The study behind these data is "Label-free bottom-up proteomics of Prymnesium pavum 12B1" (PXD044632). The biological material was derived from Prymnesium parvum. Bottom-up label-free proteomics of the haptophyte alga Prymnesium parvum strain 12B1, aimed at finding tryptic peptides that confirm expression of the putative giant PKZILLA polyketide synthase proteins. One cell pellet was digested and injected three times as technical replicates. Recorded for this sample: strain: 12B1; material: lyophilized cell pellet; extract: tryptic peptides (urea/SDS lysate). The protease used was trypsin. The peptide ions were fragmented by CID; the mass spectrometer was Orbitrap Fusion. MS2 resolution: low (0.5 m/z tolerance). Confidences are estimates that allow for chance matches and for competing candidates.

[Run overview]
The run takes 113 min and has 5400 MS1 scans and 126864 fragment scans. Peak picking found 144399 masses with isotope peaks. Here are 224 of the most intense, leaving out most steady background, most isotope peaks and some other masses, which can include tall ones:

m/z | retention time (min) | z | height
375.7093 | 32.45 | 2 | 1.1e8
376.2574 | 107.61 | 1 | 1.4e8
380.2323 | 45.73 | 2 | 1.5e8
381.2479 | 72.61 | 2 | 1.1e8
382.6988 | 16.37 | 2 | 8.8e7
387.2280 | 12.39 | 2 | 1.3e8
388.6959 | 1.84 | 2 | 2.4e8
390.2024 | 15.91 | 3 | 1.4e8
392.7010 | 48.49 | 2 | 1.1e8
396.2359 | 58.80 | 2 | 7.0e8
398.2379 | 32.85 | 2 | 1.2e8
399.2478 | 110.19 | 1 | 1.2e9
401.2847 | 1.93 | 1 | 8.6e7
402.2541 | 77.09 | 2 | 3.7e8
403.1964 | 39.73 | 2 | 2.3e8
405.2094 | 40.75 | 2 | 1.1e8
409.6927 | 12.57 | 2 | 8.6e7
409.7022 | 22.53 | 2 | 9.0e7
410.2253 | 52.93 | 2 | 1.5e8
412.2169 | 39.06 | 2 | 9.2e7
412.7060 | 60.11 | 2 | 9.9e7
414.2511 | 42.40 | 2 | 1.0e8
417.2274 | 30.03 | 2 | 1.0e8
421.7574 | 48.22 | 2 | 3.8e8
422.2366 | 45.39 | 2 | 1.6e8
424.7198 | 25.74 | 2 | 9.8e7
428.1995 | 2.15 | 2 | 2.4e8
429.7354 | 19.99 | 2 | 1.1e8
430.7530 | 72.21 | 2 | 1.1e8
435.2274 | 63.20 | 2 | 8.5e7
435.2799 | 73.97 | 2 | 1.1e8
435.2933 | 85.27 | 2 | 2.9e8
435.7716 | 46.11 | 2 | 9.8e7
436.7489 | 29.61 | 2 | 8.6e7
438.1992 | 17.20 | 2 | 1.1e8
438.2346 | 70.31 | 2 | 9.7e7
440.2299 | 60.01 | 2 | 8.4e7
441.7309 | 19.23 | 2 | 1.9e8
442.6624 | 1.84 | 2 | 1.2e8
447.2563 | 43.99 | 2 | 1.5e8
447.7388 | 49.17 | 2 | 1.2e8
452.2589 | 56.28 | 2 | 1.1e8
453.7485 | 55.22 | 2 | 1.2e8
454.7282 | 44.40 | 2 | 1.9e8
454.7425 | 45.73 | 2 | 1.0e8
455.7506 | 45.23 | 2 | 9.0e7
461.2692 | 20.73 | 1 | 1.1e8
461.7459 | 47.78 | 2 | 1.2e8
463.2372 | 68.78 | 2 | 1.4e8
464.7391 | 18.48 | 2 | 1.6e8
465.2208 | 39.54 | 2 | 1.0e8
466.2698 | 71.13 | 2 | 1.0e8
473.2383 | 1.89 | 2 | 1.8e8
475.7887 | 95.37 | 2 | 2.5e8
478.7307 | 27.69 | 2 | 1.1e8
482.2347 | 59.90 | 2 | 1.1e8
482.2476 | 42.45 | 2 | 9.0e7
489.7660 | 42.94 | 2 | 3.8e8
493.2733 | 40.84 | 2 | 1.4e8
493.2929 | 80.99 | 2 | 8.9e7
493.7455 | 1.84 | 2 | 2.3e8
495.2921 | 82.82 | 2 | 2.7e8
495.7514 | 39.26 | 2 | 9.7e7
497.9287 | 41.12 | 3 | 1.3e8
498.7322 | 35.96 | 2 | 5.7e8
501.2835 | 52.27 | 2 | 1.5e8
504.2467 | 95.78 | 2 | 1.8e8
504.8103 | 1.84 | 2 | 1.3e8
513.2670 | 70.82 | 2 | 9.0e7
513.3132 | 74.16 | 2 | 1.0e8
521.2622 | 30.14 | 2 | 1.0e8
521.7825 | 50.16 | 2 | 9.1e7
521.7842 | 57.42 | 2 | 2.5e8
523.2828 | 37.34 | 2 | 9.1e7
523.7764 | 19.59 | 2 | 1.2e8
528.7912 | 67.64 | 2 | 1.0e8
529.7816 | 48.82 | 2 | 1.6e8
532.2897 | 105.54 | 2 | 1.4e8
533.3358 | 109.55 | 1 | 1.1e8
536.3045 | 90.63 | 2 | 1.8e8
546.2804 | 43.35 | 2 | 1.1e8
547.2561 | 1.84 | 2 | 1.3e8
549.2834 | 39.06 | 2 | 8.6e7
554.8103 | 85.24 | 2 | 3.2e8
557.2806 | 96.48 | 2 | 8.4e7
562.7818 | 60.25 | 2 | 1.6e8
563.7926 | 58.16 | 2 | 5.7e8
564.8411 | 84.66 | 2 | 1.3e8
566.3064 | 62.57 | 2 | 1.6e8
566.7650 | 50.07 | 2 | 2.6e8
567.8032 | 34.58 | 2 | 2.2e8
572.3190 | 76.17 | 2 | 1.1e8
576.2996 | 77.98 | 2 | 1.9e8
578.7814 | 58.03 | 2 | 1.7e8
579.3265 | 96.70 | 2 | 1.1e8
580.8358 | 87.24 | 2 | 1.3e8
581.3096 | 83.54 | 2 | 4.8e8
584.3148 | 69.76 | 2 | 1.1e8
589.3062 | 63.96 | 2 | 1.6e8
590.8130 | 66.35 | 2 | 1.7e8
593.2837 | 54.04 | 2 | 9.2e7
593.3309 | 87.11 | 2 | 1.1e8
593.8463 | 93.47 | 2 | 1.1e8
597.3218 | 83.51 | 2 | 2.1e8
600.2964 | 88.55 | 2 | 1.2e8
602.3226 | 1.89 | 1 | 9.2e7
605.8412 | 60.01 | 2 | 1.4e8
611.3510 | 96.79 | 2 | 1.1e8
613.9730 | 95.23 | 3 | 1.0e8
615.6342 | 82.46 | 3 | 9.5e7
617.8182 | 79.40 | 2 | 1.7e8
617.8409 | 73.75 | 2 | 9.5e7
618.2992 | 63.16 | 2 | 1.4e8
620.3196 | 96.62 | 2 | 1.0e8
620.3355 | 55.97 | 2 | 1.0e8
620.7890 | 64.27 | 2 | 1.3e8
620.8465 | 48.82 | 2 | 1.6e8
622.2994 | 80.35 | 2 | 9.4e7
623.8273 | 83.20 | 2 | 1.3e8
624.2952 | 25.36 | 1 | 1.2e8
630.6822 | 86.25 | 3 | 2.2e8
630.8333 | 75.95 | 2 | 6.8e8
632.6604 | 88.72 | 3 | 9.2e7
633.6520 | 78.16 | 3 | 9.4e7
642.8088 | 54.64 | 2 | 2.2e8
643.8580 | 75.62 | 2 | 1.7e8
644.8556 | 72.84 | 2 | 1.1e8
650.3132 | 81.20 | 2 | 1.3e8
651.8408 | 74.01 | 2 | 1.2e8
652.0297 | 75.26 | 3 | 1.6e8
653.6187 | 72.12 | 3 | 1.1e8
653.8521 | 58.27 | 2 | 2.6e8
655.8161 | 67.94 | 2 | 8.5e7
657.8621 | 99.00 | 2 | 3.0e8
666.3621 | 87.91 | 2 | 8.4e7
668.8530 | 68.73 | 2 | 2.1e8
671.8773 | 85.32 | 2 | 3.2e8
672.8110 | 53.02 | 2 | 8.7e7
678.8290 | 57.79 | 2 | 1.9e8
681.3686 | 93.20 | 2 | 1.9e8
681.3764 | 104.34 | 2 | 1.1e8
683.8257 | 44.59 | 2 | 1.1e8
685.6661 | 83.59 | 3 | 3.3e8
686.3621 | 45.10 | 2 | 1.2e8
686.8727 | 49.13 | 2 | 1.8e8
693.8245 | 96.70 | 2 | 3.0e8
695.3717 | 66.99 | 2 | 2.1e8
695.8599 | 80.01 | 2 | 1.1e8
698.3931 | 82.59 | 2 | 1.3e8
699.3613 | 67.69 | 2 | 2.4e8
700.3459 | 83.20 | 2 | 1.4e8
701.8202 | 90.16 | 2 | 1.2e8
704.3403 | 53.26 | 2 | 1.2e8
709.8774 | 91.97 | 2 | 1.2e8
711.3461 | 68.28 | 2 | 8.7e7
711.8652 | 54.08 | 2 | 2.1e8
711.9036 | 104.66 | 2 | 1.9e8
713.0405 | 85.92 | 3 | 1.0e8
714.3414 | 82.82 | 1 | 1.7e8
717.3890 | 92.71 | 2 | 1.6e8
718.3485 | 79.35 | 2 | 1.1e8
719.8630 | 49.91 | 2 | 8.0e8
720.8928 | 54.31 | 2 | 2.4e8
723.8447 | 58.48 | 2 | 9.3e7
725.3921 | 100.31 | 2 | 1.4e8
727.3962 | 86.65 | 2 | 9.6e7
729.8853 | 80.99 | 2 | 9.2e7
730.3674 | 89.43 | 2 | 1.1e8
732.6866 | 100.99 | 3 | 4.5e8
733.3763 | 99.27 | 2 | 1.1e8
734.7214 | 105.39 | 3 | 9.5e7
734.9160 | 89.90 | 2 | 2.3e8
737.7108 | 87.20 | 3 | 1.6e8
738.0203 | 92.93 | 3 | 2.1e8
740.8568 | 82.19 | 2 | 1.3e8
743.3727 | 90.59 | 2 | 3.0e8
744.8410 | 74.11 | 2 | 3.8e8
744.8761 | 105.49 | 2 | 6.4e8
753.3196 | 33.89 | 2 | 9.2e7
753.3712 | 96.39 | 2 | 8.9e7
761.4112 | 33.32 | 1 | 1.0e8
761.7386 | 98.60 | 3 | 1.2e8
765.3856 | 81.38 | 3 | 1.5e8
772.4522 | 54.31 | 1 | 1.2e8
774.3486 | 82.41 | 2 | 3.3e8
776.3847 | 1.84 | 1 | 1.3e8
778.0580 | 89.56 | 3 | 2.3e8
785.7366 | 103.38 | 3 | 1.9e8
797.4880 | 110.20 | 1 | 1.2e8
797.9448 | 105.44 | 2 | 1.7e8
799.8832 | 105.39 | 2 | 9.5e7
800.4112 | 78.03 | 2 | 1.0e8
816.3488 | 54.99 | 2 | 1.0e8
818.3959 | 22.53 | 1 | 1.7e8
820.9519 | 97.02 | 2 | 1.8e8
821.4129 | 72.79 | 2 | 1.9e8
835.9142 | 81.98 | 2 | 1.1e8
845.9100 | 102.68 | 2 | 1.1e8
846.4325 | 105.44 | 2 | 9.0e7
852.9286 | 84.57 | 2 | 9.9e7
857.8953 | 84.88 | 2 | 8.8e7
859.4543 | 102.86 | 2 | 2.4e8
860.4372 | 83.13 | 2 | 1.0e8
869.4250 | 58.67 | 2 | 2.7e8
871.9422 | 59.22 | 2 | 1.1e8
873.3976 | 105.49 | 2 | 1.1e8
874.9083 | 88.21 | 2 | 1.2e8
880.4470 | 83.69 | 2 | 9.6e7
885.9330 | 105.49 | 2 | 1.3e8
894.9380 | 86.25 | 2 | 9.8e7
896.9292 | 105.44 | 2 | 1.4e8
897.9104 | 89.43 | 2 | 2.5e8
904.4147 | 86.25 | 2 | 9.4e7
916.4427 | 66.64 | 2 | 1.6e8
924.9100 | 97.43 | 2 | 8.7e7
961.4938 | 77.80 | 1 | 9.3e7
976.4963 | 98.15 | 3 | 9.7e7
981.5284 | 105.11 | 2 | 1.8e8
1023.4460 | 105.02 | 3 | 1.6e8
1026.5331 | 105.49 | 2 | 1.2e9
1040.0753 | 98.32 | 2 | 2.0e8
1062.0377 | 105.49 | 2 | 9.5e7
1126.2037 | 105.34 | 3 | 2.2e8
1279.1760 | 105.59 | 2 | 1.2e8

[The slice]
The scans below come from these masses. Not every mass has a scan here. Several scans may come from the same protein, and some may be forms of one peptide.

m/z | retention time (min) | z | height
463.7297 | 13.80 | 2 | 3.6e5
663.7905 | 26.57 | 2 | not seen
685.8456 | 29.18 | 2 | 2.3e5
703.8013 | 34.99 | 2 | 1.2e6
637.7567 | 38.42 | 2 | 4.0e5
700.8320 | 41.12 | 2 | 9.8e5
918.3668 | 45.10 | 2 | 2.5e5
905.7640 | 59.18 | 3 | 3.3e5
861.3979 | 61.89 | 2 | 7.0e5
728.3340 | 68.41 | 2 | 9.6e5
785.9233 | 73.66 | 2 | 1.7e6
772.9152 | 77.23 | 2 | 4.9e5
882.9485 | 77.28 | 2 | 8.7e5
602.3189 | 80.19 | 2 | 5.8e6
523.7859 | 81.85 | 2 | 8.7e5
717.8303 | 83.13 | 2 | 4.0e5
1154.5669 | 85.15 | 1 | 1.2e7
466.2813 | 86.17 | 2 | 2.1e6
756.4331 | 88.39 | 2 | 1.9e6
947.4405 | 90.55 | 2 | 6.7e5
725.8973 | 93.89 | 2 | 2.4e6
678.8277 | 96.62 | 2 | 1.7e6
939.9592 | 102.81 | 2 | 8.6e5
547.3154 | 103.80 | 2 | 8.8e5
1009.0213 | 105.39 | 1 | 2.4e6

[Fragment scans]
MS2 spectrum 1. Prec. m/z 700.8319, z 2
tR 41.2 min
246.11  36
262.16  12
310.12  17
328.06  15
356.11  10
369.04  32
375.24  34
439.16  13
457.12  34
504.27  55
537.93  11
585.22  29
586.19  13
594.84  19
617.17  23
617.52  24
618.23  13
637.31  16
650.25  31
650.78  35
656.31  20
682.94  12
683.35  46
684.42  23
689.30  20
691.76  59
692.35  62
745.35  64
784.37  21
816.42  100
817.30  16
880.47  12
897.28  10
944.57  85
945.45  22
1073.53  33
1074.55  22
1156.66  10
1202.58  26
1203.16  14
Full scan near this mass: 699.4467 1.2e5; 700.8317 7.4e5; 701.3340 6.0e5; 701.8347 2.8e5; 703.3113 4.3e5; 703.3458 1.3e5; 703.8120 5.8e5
Potential peptides:
* TPEEQAQLEEAR - 99%
From: CS domain-containing protein (AB1Y20_004362, A0AB34IWP2)
Fragment ions:
246.11  y2
310.12  b3-H2O
328.06  b3
375.24  y3
439.16  b4-H2O
457.12  b4
504.27  y4
585.22  b5
586.19  b5 isotope
617.52  y5
650.78  y11(2+)
656.31  b6
691.76  precursor-H2O(2+)
745.35  y6
784.37  b7
816.42  y7
817.30  y7 isotope
880.47  b8-NH3
944.57  y8
945.45  y8 isotope
1073.53  y9
1074.55  y9 isotope
1202.58  y10

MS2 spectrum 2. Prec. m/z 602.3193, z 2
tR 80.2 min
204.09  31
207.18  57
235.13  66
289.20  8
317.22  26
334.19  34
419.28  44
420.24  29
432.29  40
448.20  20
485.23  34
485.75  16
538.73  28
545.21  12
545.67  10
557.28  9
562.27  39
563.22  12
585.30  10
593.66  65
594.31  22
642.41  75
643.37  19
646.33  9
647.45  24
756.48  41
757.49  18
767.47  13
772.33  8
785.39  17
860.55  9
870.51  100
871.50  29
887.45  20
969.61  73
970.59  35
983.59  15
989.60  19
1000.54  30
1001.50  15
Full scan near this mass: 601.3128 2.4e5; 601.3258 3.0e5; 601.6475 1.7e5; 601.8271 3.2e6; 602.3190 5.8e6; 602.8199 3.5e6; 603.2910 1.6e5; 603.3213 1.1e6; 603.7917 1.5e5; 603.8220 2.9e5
Potential peptides:
* SFVNNPIDLGK - 99%
From: Uncharacterized protein (AB1Y20_022302, A0AB34JJ75)
Fragment ions:
204.09  y2
207.18  a2
235.13  b2
317.22  y3
334.19  b3
432.29  y4
448.20  b4
485.23  y9(2+)
545.21  b5-NH3 or y5
562.27  b5
563.22  b5 isotope
593.66  precursor-H2O(2+)
642.41  y6
643.37  y6 isotope
756.48  y7
757.49  y7 isotope
772.33  b7
870.51  y8
871.50  y8 isotope
887.45  b8
969.61  y9
970.59  y9 isotope
983.59  b9-NH3
1000.54  b9
1001.50  b9 isotope

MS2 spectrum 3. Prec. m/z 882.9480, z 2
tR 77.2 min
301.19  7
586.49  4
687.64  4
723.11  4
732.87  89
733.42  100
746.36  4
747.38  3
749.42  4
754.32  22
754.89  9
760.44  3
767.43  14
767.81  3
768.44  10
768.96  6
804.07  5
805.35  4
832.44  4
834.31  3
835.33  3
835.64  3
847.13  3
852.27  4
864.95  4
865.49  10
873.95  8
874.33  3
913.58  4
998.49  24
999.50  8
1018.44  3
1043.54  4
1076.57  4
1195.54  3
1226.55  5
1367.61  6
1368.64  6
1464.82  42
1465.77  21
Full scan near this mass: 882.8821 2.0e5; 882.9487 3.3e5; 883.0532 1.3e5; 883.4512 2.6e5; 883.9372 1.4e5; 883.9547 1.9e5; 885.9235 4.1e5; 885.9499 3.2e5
Potential peptides:
* SAAAPPEVEAEEVVAAPK - 90%
From: Uncharacterized protein (AB1Y20_004106, A0AB34J9A7)
Fragment ions:
301.19  b4
732.87  y14(2+)
804.07  y16(2+)
834.31  b9-H2O
852.27  b9
873.95  precursor-H2O(2+)
913.58  y9
1367.61  y13
1368.64  y13 isotope
1464.82  y14
1465.77  y14 isotope

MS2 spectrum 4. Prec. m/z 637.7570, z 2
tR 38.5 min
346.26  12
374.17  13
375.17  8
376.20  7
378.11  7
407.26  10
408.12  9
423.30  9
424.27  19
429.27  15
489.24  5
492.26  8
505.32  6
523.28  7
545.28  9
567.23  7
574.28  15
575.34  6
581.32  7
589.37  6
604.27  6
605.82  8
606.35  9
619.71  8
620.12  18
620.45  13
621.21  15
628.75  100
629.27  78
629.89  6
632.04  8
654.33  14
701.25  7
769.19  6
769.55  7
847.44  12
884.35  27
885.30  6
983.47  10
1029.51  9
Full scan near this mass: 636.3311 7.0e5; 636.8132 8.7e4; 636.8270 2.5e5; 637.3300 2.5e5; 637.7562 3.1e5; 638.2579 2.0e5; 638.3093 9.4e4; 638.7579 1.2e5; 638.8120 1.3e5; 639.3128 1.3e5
Potential peptides:
* QYVDDSC(cam)TMR - 99%
From: Methyltransferase FkbM domain-containing protein (AB1Y20_004133, A0AB34J6S1)
Fragment ions:
374.17  b3-NH3
407.26  y3
489.24  b4-NH3
492.26  y8(2+)
567.23  y4
604.27  b5-NH3
628.75  precursor-H2O(2+)
654.33  y5
884.35  y7
885.30  y7 isotope
983.47  y8

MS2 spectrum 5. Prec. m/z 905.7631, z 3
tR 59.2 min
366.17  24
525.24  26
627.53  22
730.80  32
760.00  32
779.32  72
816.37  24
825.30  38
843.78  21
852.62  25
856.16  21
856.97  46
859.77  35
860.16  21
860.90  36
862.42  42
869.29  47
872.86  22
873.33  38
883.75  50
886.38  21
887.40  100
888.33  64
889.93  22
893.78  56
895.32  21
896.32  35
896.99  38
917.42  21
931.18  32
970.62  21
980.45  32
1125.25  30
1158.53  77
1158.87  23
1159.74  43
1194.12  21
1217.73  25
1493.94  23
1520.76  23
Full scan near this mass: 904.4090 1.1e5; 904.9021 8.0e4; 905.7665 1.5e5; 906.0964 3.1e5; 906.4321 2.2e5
Potential peptides:
* KAEPVPEAAPPAPPPEQDPDSQYER - 90%
From: Dynein intermediate chain (AB1Y20_011866, A0AB34IHQ3)
Fragment ions:
525.24  b5
730.80  y12(2+)
779.32  y13(2+)
1125.25  b22(2+)
1158.53  b12
1194.12  y22(2+)

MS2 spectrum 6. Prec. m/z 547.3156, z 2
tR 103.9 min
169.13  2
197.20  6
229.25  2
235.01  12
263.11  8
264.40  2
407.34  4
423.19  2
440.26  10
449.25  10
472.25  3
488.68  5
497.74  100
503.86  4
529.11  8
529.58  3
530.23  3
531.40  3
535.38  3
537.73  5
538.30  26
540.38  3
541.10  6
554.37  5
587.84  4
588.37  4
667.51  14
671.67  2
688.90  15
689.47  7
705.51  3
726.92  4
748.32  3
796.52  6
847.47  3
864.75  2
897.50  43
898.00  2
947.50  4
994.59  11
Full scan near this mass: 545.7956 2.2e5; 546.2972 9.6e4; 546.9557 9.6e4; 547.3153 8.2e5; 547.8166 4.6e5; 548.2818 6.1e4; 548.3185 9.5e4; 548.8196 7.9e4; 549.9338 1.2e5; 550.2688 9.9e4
Potential peptides:
* VPTELFFLK - 99%
From: Methyltransferase FkbM domain-containing protein (AB1Y20_004133, A0AB34J6S1)
Fragment ions:
169.13  a2
197.20  b2
407.34  y3
440.26  y7-H2O(2+)
449.25  y7(2+)
497.74  y8(2+)
538.30  precursor-H2O(2+)
540.38  b5
554.37  y4
667.51  y5
796.52  y6
897.50  y7
947.50  b8
994.59  y8

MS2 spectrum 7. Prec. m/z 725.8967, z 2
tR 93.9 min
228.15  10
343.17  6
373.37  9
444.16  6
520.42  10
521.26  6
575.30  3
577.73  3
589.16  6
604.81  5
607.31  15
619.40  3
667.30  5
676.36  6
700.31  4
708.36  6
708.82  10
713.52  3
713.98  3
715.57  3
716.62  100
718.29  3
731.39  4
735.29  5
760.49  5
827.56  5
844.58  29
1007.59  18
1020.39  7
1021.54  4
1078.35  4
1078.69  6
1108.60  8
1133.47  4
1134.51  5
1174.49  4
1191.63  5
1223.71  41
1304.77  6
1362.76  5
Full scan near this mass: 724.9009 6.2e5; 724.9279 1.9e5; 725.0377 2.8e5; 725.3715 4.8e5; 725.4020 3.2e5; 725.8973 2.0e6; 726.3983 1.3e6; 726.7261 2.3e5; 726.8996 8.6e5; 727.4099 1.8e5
Potential peptides:
* VQDTYQPVFLLK - 99%
From: Amine oxidase (AB1Y20_006570, A0AB34J111)
Fragment ions:
228.15  b2
343.17  b3
373.37  y3
444.16  b4
520.42  y4
589.16  b5-H2O
607.31  b5
619.40  y5
676.36  y11(2+)
716.62  y6
718.29  b6-NH3
735.29  b6
827.56  y7-NH3
844.58  y7
1007.59  y8
1078.69  b9
1108.60  y9
1191.63  b10
1223.71  y10
1304.77  b11

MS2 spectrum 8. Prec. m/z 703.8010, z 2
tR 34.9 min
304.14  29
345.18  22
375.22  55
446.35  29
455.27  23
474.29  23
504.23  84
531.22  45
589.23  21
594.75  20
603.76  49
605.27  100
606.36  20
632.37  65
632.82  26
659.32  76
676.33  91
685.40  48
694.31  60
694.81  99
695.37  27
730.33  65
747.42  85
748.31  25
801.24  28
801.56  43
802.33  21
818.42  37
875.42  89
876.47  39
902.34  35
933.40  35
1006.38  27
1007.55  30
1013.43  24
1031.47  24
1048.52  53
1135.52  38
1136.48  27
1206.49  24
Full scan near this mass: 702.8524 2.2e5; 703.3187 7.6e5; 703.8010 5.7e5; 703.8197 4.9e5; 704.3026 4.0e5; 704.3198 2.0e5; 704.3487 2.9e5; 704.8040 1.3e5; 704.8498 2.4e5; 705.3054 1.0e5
Potential peptides:
* AEGTDDGEDATGLR - 99%
From: Dynein intermediate chain (AB1Y20_011866, A0AB34IHQ3)
Fragment ions:
345.18  y3
446.35  y4
474.29  b5
589.23  b6
594.75  y12-H2O(2+)
603.76  y12(2+)
632.37  y6
694.81  precursor-H2O(2+)
818.42  y8
933.40  y9
1031.47  y10-NH3
1048.52  y10
1206.49  y12

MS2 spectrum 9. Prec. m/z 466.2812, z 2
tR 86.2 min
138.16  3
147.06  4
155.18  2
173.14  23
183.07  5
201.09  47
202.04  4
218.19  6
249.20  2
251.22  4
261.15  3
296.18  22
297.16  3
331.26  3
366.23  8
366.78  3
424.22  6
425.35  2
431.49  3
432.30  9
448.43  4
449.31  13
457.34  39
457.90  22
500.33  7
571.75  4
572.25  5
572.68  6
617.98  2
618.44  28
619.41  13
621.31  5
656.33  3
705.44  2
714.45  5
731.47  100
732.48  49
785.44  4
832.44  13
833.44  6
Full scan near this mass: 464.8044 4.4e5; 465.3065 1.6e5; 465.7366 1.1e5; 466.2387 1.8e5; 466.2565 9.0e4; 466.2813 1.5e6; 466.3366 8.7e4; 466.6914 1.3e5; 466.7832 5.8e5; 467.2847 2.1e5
Potential peptides:
* VTLWTLAK - 99%
From: Dynein intermediate chain (AB1Y20_011866, A0AB34IHQ3)
Fragment ions:
147.06  y1
173.14  a2
183.07  b2-H2O
201.09  b2
218.19  y2
296.18  b3-H2O
331.26  y3
366.23  y6(2+)
432.30  y4
457.34  precursor-H2O(2+)
500.33  b4
618.44  y5
619.41  y5 isotope
731.47  y6
732.48  y6 isotope
785.44  b7
832.44  y7
833.44  y7 isotope

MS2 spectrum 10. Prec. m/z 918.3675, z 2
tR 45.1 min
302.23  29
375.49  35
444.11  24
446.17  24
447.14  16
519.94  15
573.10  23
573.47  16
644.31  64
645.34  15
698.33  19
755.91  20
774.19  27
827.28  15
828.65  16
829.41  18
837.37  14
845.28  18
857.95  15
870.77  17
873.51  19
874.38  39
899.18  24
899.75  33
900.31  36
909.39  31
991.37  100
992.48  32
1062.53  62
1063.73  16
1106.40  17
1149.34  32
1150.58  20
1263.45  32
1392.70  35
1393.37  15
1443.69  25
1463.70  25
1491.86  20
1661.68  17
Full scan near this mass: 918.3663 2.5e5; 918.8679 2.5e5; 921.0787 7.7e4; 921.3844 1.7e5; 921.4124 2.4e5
Potential peptides: unidentified

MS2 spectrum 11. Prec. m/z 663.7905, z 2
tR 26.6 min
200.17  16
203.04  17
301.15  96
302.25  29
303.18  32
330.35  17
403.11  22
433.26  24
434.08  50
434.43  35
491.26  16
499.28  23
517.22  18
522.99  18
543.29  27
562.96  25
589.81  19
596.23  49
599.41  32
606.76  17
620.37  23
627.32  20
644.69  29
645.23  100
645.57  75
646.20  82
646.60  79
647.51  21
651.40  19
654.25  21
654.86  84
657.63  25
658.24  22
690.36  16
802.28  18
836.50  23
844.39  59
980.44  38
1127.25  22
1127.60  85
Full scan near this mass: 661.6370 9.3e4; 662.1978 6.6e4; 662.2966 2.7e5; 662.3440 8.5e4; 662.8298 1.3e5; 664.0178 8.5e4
Potential peptides:
* AQFGSETDTQDK - 99%
From: tRNA pseudouridine(55) synthase (AB1Y20_013022, A0AB34IJG8)
Fragment ions:
200.17  b2
330.35  b3-NH3
491.26  y4 or b5
620.37  b6
654.86  precursor-H2O(2+)
690.36  y6-NH3
836.50  y7 or b8
980.44  y9
1127.60  y10

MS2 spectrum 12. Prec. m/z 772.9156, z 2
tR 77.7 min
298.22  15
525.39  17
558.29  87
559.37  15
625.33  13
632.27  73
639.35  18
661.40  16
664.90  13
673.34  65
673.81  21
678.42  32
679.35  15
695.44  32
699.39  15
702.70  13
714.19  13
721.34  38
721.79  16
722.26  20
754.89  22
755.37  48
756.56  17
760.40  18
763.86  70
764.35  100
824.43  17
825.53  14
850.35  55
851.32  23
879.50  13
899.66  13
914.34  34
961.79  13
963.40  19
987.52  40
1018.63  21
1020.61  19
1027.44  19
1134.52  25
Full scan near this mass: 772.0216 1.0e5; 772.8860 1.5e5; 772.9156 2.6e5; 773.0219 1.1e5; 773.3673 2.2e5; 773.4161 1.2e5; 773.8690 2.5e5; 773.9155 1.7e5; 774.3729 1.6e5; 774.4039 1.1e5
Potential peptides:
* VVVINGIEYPENAK - 99%
From: Amine oxidase (AB1Y20_006570, A0AB34J111)
Fragment ions:
298.22  b3
525.39  b5
558.29  y5
559.37  y5 isotope
673.81  y12(2+)
678.42  b7-NH3
679.35  b7-NH3 isotope
695.44  b7
721.34  y6
764.35  precursor-H2O(2+)
824.43  b8
850.35  y7
851.32  y7 isotope
963.40  y8
987.52  b9
1020.61  y9
1134.52  y10

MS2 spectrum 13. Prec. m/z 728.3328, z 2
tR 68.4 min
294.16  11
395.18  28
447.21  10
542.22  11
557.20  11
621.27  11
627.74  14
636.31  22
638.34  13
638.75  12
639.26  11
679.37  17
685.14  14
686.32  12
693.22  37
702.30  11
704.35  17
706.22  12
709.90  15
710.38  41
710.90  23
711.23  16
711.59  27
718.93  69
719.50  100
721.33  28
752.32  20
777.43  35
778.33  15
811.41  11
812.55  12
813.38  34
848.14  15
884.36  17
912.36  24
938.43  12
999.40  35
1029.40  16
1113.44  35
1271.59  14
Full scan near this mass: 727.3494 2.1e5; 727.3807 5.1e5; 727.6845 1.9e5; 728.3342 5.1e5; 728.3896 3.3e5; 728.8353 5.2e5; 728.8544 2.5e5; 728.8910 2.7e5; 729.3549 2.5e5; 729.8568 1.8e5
Potential peptides:
* LASANSC(cam)NGWTFK - 99%
From: Amine oxidase (AB1Y20_006570, A0AB34J111)
Fragment ions:
294.16  y2
395.18  y3
557.20  y9(2+)
621.27  y5-NH3
636.31  y11(2+)
638.34  y5
704.35  b7
719.50  precursor-H2O(2+)
752.32  y6
912.36  y7
999.40  y8
1113.44  y9
1271.59  y11

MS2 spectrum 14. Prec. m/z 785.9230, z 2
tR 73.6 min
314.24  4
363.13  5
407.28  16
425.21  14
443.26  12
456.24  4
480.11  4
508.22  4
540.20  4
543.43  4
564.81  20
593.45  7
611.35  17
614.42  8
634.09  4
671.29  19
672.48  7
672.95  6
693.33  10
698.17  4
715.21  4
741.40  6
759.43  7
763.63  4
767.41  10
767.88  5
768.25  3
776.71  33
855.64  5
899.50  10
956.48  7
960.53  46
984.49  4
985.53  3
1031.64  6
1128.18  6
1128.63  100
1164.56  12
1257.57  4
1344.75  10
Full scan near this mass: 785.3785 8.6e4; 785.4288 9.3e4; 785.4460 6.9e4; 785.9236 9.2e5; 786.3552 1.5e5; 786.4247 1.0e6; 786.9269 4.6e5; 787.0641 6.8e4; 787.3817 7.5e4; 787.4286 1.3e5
Potential peptides:
* LLSEPAPGINATPYK - 99%
From: E2 ubiquitin-conjugating enzyme (AB1Y20_016689, A0AB34IE44)
Fragment ions:
314.24  b3
407.28  y3
425.21  b4-H2O
443.26  b4
508.22  y4
540.20  b5
564.81  y11(2+)
593.45  b6-H2O
611.35  b6
672.95  y13(2+)
693.33  y6
776.71  precursor-H2O(2+)
960.53  y9
1031.64  y10
1128.63  y11
1164.56  b12
1257.57  y12
1344.75  y13

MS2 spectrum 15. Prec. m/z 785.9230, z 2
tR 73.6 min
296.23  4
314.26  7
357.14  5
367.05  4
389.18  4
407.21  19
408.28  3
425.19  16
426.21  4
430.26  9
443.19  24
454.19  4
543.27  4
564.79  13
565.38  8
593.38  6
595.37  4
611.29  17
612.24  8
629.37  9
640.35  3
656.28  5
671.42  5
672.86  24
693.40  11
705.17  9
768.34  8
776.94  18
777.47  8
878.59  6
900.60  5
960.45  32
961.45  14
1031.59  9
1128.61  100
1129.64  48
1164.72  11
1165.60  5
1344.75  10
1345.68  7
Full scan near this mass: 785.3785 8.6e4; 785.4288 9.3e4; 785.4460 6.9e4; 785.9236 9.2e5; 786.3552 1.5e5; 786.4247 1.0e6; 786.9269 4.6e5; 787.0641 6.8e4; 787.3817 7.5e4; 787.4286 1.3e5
The same precursor as scan 14 and at about the same time. Recurring here: scan 14's y3, y6, y9, y10, y11, y11(2+), y13 and y13(2+).
Potential peptides:
* LLSEPAPGINATPYK - 99%
From: E2 ubiquitin-conjugating enzyme (AB1Y20_016689, A0AB34IE44)
Fragment ions:
296.23  b3-H2O
314.26  b3
389.18  y3-H2O
407.21  y3
408.28  y3 isotope
425.19  b4-H2O
426.21  b4-H2O isotope
443.19  b4
564.79  y11(2+)
593.38  b6-H2O
611.29  b6
612.24  b6 isotope
629.37  y12(2+)
672.86  y13(2+)
693.40  y6
776.94  precursor-H2O(2+)
878.59  b9
960.45  y9
961.45  y9 isotope
1031.59  y10
1128.61  y11
1129.64  y11 isotope
1164.72  b12
1165.60  b12 isotope
1344.75  y13
1345.68  y13 isotope

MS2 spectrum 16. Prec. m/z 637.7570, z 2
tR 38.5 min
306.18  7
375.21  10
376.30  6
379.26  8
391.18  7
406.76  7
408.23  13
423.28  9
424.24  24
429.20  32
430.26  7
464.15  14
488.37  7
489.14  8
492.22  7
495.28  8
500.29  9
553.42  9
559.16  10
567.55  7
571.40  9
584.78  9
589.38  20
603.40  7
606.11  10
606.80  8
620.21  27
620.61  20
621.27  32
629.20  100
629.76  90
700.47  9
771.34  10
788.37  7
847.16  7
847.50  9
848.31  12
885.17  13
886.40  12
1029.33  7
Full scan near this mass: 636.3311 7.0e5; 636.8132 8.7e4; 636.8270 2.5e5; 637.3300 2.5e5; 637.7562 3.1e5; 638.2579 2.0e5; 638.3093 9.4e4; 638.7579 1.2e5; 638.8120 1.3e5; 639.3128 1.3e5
Potential peptides:
* QYVDDSC(cam)TMR - 99%
From: Methyltransferase FkbM domain-containing protein (AB1Y20_004133, A0AB34J6S1)
Fragment ions:
306.18  y2
391.18  b3
488.37  b4-H2O
489.14  b4-NH3
492.22  y8(2+)
603.40  b5-H2O
621.27  b5

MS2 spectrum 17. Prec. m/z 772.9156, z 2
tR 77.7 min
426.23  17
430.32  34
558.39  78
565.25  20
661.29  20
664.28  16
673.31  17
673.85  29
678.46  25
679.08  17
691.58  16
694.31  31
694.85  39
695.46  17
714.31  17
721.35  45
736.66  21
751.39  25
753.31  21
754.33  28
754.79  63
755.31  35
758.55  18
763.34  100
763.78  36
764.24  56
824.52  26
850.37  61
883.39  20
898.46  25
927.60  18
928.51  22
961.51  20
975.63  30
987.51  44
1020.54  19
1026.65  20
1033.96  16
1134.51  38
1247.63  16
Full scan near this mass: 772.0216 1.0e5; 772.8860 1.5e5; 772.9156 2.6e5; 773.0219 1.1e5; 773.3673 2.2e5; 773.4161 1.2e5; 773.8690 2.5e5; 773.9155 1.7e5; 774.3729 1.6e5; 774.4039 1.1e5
Same precursor as scan 12 and at about the same time. Shared peaks include scan 12's b8, b9, y5, y6, y7, y9, y10 and y12(2+).
Potential peptides:
* VVVINGIEYPENAK - 99%
From: Amine oxidase (AB1Y20_006570, A0AB34J111)
Fragment ions:
558.39  y5
565.25  b6-NH3
673.85  y12(2+)
678.46  b7-NH3
695.46  b7
721.35  y6
763.78  precursor-H2O(2+)
824.52  b8
850.37  y7
987.51  b9
1020.54  y9
1134.51  y10
1247.63  y11

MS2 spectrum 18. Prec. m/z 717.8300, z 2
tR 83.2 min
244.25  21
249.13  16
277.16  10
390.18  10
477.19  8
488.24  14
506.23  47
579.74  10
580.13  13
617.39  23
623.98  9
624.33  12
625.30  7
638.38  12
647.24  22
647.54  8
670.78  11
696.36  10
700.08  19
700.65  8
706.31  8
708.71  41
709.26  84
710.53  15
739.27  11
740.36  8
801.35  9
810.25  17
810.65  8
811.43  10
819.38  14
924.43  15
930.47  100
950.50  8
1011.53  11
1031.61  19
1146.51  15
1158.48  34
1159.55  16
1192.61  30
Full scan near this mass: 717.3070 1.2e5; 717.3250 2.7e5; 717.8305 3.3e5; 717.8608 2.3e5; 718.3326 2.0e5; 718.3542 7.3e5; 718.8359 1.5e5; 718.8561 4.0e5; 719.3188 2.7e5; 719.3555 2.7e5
Potential peptides:
* YIFSNADFSSAGR - 99%
From: Tetrahydrofolate synthase (AB1Y20_001349, A0AB34KCA9)
Fragment ions:
249.13  a2
277.16  b2
390.18  y4
477.19  y5
506.23  y10(2+)
579.74  y11(2+)
624.33  y6
625.30  b5
696.36  b6
709.26  precursor-H2O(2+)
739.27  y7
810.25  y8
924.43  y9
930.47  a8
1011.53  y10
1158.48  y11
1159.55  y11 isotope

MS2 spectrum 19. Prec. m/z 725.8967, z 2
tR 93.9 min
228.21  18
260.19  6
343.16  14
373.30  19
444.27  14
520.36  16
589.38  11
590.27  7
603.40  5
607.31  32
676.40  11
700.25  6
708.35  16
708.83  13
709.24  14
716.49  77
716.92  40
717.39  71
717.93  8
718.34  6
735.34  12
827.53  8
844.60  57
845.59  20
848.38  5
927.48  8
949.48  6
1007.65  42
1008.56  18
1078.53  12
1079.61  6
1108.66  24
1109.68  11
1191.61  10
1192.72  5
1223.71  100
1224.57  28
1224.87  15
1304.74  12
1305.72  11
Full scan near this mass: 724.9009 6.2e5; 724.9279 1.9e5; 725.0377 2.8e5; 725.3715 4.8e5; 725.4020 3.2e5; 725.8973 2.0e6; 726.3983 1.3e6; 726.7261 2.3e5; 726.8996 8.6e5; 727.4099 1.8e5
The same precursor as scan 7 and at about the same time. The peaks in common include scan 7's y3, y4, y6, y7, y8, y9, y10 and y11(2+).
Potential peptides:
* VQDTYQPVFLLK - 99%
From: Amine oxidase (AB1Y20_006570, A0AB34J111)
Fragment ions:
228.21  b2
260.19  y2
343.16  b3
373.30  y3
444.27  b4
520.36  y4
589.38  b5-H2O
603.40  y10-H2O(2+)
607.31  b5
676.40  y11(2+)
716.49  y6
716.92  precursor-H2O(2+)
735.34  b6
827.53  y7-NH3
844.60  y7
845.59  y7 isotope
1007.65  y8
1008.56  y8 isotope
1078.53  b9
1079.61  b9 isotope
1108.66  y9
1109.68  y9 isotope
1191.61  b10
1192.72  b10 isotope
1223.71  y10
1224.57  y10 isotope
1304.74  b11
1305.72  b11 isotope

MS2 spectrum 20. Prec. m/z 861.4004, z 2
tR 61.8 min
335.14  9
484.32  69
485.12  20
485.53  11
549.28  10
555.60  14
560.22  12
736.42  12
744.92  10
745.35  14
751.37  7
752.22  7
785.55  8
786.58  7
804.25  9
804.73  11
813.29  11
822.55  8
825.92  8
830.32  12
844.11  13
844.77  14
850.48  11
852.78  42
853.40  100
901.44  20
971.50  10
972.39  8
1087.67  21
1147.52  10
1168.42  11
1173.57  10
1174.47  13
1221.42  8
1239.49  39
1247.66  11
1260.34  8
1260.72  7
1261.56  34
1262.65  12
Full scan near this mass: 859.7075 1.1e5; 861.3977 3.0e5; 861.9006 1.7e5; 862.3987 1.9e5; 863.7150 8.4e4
Potential peptides:
* AYVQSSDADDDAPVLR - 99%
From: MORN repeat-containing protein 5 (AB1Y20_019386, A0AB34JUG0)
Fragment ions:
484.32  y4
485.12  y4 isotope
549.28  b5
555.60  y5
751.37  b7
785.55  y7
804.25  b8-H2O
822.55  b8
825.92  y15(2+)
852.78  precursor-H2O(2+)
971.50  y9
1173.57  y11
1221.42  b12-NH3
1260.34  y12

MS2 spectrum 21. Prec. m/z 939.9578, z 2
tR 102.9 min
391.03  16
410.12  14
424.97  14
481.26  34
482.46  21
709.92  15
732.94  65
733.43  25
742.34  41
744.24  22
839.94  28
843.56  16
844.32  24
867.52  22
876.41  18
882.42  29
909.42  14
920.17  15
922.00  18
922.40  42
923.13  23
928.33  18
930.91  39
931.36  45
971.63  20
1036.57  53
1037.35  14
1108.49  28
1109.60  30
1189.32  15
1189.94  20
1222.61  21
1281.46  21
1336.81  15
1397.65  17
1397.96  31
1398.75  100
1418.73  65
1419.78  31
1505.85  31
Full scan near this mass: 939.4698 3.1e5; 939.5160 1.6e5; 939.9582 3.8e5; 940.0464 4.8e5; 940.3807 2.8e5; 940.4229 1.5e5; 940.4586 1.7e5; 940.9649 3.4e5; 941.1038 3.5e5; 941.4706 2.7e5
Potential peptides: unknown

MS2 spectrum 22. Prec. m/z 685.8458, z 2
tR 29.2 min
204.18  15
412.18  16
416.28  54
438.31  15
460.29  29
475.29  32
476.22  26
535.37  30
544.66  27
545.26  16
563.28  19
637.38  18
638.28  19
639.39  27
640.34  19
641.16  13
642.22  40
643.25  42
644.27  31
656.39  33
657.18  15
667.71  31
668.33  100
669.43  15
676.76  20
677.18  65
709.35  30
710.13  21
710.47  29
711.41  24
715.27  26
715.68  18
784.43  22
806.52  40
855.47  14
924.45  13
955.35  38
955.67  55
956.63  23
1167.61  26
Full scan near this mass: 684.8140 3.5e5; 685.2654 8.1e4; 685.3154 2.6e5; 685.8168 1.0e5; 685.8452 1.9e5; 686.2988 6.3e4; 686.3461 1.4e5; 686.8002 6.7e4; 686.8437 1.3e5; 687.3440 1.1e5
Potential peptides:
* (ac)-SRPTTAPTTPDGK - 90%
From: Ubiquitin-like domain-containing protein (AB1Y20_016169, A0AB34IE12)
Fragment ions:
204.18  y2
416.28  y4
638.28  b6-H2O
639.39  b6-NH3
656.39  b6
677.18  precursor-H2O(2+)
715.27  y7
955.67  b9
956.63  b9 isotope
1167.61  b11

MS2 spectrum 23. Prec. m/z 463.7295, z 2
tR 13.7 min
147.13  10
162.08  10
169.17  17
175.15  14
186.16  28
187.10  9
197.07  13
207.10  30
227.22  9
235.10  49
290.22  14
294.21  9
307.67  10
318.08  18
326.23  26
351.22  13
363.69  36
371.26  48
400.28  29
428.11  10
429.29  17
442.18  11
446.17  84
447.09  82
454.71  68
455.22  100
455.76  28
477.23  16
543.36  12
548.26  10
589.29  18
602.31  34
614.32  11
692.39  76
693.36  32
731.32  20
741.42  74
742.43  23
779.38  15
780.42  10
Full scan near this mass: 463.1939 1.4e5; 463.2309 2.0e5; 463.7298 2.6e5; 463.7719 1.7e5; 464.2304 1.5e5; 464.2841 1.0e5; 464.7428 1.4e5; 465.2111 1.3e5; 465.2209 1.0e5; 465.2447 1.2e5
Potential peptides:
* FSGSTVNSK - 99%
From: Amine oxidase (AB1Y20_006570, A0AB34J111)
Fragment ions:
147.13  y1
207.10  a2
235.10  b2
454.71  precursor-H2O(2+)
548.26  y5
692.39  y7
779.38  y8

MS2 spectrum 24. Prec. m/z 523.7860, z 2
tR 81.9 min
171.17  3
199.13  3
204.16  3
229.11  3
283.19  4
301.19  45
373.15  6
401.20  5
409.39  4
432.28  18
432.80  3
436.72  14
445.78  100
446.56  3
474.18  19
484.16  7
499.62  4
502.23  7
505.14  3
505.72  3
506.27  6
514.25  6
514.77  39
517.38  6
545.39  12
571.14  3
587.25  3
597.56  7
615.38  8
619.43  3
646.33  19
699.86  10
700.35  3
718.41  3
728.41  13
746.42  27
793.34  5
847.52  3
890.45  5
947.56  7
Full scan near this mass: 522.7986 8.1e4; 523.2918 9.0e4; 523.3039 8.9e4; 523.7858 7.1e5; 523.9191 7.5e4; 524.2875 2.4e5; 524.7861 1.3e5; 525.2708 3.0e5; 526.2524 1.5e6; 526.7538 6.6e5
Potential peptides:
* VGPFTIMPGK - 99%
From: Amine oxidase (AB1Y20_006570, A0AB34J111)
Fragment ions:
204.16  y2
283.19  y3-H2O
301.19  y3
373.15  a4
401.20  b4
432.28  y4
436.72  y8-H2O(2+)
445.78  y8(2+)
474.18  y9(2+) or a5
484.16  b5-H2O
502.23  b5
514.77  precursor-H2O(2+)
545.39  y5
615.38  b6
646.33  y6
718.41  a7
728.41  b7-H2O
746.42  b7
793.34  y7
890.45  y8
947.56  y9

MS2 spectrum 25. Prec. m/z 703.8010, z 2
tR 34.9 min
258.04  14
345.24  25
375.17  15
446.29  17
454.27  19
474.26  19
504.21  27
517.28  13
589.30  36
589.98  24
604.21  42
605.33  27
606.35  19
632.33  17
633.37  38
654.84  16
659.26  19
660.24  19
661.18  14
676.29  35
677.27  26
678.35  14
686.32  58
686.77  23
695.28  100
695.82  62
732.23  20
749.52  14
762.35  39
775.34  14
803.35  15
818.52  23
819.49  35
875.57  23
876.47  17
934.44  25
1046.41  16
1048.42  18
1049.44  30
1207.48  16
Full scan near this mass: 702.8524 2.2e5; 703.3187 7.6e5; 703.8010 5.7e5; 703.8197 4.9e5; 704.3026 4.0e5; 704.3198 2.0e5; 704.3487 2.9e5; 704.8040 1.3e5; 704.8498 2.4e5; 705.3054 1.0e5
The same precursor as scan 8 and at about the same time. Shared peaks include scan 8's b5, b6, y3, y4, y6, y8, y10 and y12(2+).
Potential peptides:
* AEGTDDGEDATGLR - 99%
From: Dynein intermediate chain (AB1Y20_011866, A0AB34IHQ3)
Fragment ions:
258.04  b3
345.24  y3
446.29  y4
474.26  b5
517.28  y5
589.30  b6
604.21  y12(2+)
632.33  y6
695.28  precursor-H2O(2+)
775.34  b8
818.52  y8
1048.42  y10

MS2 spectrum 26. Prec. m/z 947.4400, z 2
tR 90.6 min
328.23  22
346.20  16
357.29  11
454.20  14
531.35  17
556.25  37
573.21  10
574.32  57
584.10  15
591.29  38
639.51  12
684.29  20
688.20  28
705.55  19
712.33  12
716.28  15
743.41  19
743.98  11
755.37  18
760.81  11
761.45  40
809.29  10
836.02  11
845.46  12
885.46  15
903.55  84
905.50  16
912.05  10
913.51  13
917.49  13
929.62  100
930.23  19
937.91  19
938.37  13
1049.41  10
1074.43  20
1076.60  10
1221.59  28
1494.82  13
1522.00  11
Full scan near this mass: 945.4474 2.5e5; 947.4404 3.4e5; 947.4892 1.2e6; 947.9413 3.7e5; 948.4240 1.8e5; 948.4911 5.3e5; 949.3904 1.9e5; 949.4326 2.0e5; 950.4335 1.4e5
Potential peptides:
* LGNDGSEFTQEEADLIR - 90%
From: RGS domain-containing protein (AB1Y20_021435, A0AB34JM30)
Fragment ions:
716.28  y6
845.46  y7
938.37  precursor-H2O(2+)
1049.41  b10
1074.43  y9
1221.59  y10
1494.82  y13

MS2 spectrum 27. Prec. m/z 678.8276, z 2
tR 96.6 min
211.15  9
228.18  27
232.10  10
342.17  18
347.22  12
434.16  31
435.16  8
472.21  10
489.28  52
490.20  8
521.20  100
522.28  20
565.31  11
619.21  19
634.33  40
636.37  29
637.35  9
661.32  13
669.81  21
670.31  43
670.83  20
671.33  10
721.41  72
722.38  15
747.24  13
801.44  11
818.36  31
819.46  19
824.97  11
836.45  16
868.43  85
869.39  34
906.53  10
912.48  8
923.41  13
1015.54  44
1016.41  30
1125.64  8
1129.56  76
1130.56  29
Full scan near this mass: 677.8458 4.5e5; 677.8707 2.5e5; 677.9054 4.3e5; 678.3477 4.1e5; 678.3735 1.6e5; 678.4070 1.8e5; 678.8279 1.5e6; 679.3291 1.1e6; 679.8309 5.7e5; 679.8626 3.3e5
Potential peptides:
* NLNFFSISSDGR - 99%
From: Dynein intermediate chain (AB1Y20_011866, A0AB34IHQ3)
Fragment ions:
211.15  b2-NH3
228.18  b2
232.10  y2
342.17  b3
347.22  y3
434.16  y4
435.16  y4 isotope
472.21  b4-NH3
489.28  b4
490.20  b4 isotope
521.20  y5
522.28  y5 isotope
565.31  y10(2+)
619.21  b5-NH3
634.33  y6
636.37  b5
637.35  b5 isotope
670.31  precursor-H2O(2+)
721.41  y7
722.38  y7 isotope
818.36  b7-H2O
836.45  b7
868.43  y8
869.39  y8 isotope
906.53  b8-NH3
923.41  b8
1015.54  y9
1016.41  y9 isotope
1125.64  b10
1129.56  y10
1130.56  y10 isotope

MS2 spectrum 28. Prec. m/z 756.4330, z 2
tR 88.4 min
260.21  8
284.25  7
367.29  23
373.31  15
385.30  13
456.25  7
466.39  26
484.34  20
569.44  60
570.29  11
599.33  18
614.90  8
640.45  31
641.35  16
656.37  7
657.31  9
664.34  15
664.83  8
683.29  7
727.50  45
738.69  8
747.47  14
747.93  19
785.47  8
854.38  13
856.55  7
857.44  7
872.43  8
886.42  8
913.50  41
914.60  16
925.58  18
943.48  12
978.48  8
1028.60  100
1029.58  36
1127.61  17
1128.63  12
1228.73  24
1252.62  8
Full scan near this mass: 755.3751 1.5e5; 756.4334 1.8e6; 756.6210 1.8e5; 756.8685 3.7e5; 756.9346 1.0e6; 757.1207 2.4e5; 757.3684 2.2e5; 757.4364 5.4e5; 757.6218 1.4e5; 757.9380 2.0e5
Potential peptides:
* LAVTVDGESAPVLLK - 99%
From: Uncharacterized protein (AB1Y20_004106, A0AB34J9A7)
Fragment ions:
260.21  y2
284.25  b3
367.29  b4-H2O
373.31  y3
385.30  b4
456.25  a5
466.39  b5-H2O
484.34  b5
569.44  y5
570.29  y5 isotope
599.33  b6
614.90  y12(2+)
640.45  y6
641.35  y6 isotope
656.37  b7
664.34  y13(2+)
727.50  y7
747.47  precursor-H2O(2+)
785.47  b8
854.38  b9-H2O
856.55  y8
872.43  b9
913.50  y9
914.60  y9 isotope
925.58  b10-H2O
943.48  b10
1028.60  y10
1029.58  y10 isotope
1127.61  y11
1128.63  y11 isotope
1228.73  y12
1252.62  b13

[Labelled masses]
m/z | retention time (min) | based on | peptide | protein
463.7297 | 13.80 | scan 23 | FSGSTVNSK | Amine oxidase (A0AB34J111)
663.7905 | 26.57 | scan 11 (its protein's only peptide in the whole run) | AQFGSETDTQDK | tRNA pseudouridine(55) synthase (A0AB34IJG8) (rests on one peptide)
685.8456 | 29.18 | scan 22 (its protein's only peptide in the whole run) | (ac)-SRPTTAPTTPDGK | Ubiquitin-like domain-containing protein (A0AB34IE12) (rests on one peptide)
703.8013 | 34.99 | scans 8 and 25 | AEGTDDGEDATGLR | Dynein intermediate chain (A0AB34IHQ3)
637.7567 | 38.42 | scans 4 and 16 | QYVDDSC(cam)TMR | Methyltransferase FkbM domain-containing protein (A0AB34J6S1)
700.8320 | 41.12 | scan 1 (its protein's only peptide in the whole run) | TPEEQAQLEEAR | CS domain-containing protein (A0AB34IWP2) (rests on one peptide)
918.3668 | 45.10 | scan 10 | unlabelled | -
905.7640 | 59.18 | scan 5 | KAEPVPEAAPPAPPPEQDPDSQYER | Dynein intermediate chain (A0AB34IHQ3)
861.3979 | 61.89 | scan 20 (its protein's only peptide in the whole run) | AYVQSSDADDDAPVLR | MORN repeat-containing protein 5 (A0AB34JUG0) (rests on one peptide)
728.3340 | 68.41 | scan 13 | LASANSC(cam)NGWTFK | Amine oxidase (A0AB34J111)
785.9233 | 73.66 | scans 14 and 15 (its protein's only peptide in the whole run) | LLSEPAPGINATPYK | E2 ubiquitin-conjugating enzyme (A0AB34IE44) (rests on one peptide)
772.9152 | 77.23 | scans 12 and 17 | VVVINGIEYPENAK | Amine oxidase (A0AB34J111)
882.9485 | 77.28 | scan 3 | SAAAPPEVEAEEVVAAPK | Uncharacterized protein (A0AB34J9A7)
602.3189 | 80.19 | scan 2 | SFVNNPIDLGK | Uncharacterized protein (A0AB34JJ75)
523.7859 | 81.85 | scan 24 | VGPFTIMPGK | Amine oxidase (A0AB34J111)
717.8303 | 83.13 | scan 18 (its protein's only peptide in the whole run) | YIFSNADFSSAGR | Tetrahydrofolate synthase (A0AB34KCA9) (rests on one peptide)
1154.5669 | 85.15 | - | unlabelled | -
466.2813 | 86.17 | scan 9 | VTLWTLAK | Dynein intermediate chain (A0AB34IHQ3)
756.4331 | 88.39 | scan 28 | LAVTVDGESAPVLLK | Uncharacterized protein (A0AB34J9A7)
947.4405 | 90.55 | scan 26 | LGNDGSEFTQEEADLIR | RGS domain-containing protein (A0AB34JM30)
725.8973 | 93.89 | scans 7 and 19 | VQDTYQPVFLLK | Amine oxidase (A0AB34J111)
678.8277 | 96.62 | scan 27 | NLNFFSISSDGR | Dynein intermediate chain (A0AB34IHQ3)
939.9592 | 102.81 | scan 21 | unlabelled | -
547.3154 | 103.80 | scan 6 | VPTELFFLK | Methyltransferase FkbM domain-containing protein (A0AB34J6S1)
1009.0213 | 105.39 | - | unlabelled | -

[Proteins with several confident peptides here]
- Scans 3 and 28: 2 peptides of Uncharacterized protein (AB1Y20_004106, A0AB34J9A7). These scans cover residues 150-167 and 444-458 of its 487 residues.
- Scans 4, 6 and 16: 2 peptides of Methyltransferase FkbM domain-containing protein (AB1Y20_004133, A0AB34J6S1). These scans cover residues 217-225 and 396-405 of its 456 residues.
- Scans 5, 8, 9, 25 and 27: 4 peptides of Dynein intermediate chain (AB1Y20_011866, A0AB34IHQ3). These scans cover residues 8-32, 139-152 and 413-432 of its 700 residues.
- Scans 7, 12, 13, 17, 19, 23 and 24: 5 peptides of Amine oxidase (AB1Y20_006570, A0AB34J111). These scans cover residues 129-138, 199-207, 283-294 and 398-424 of its 467 residues.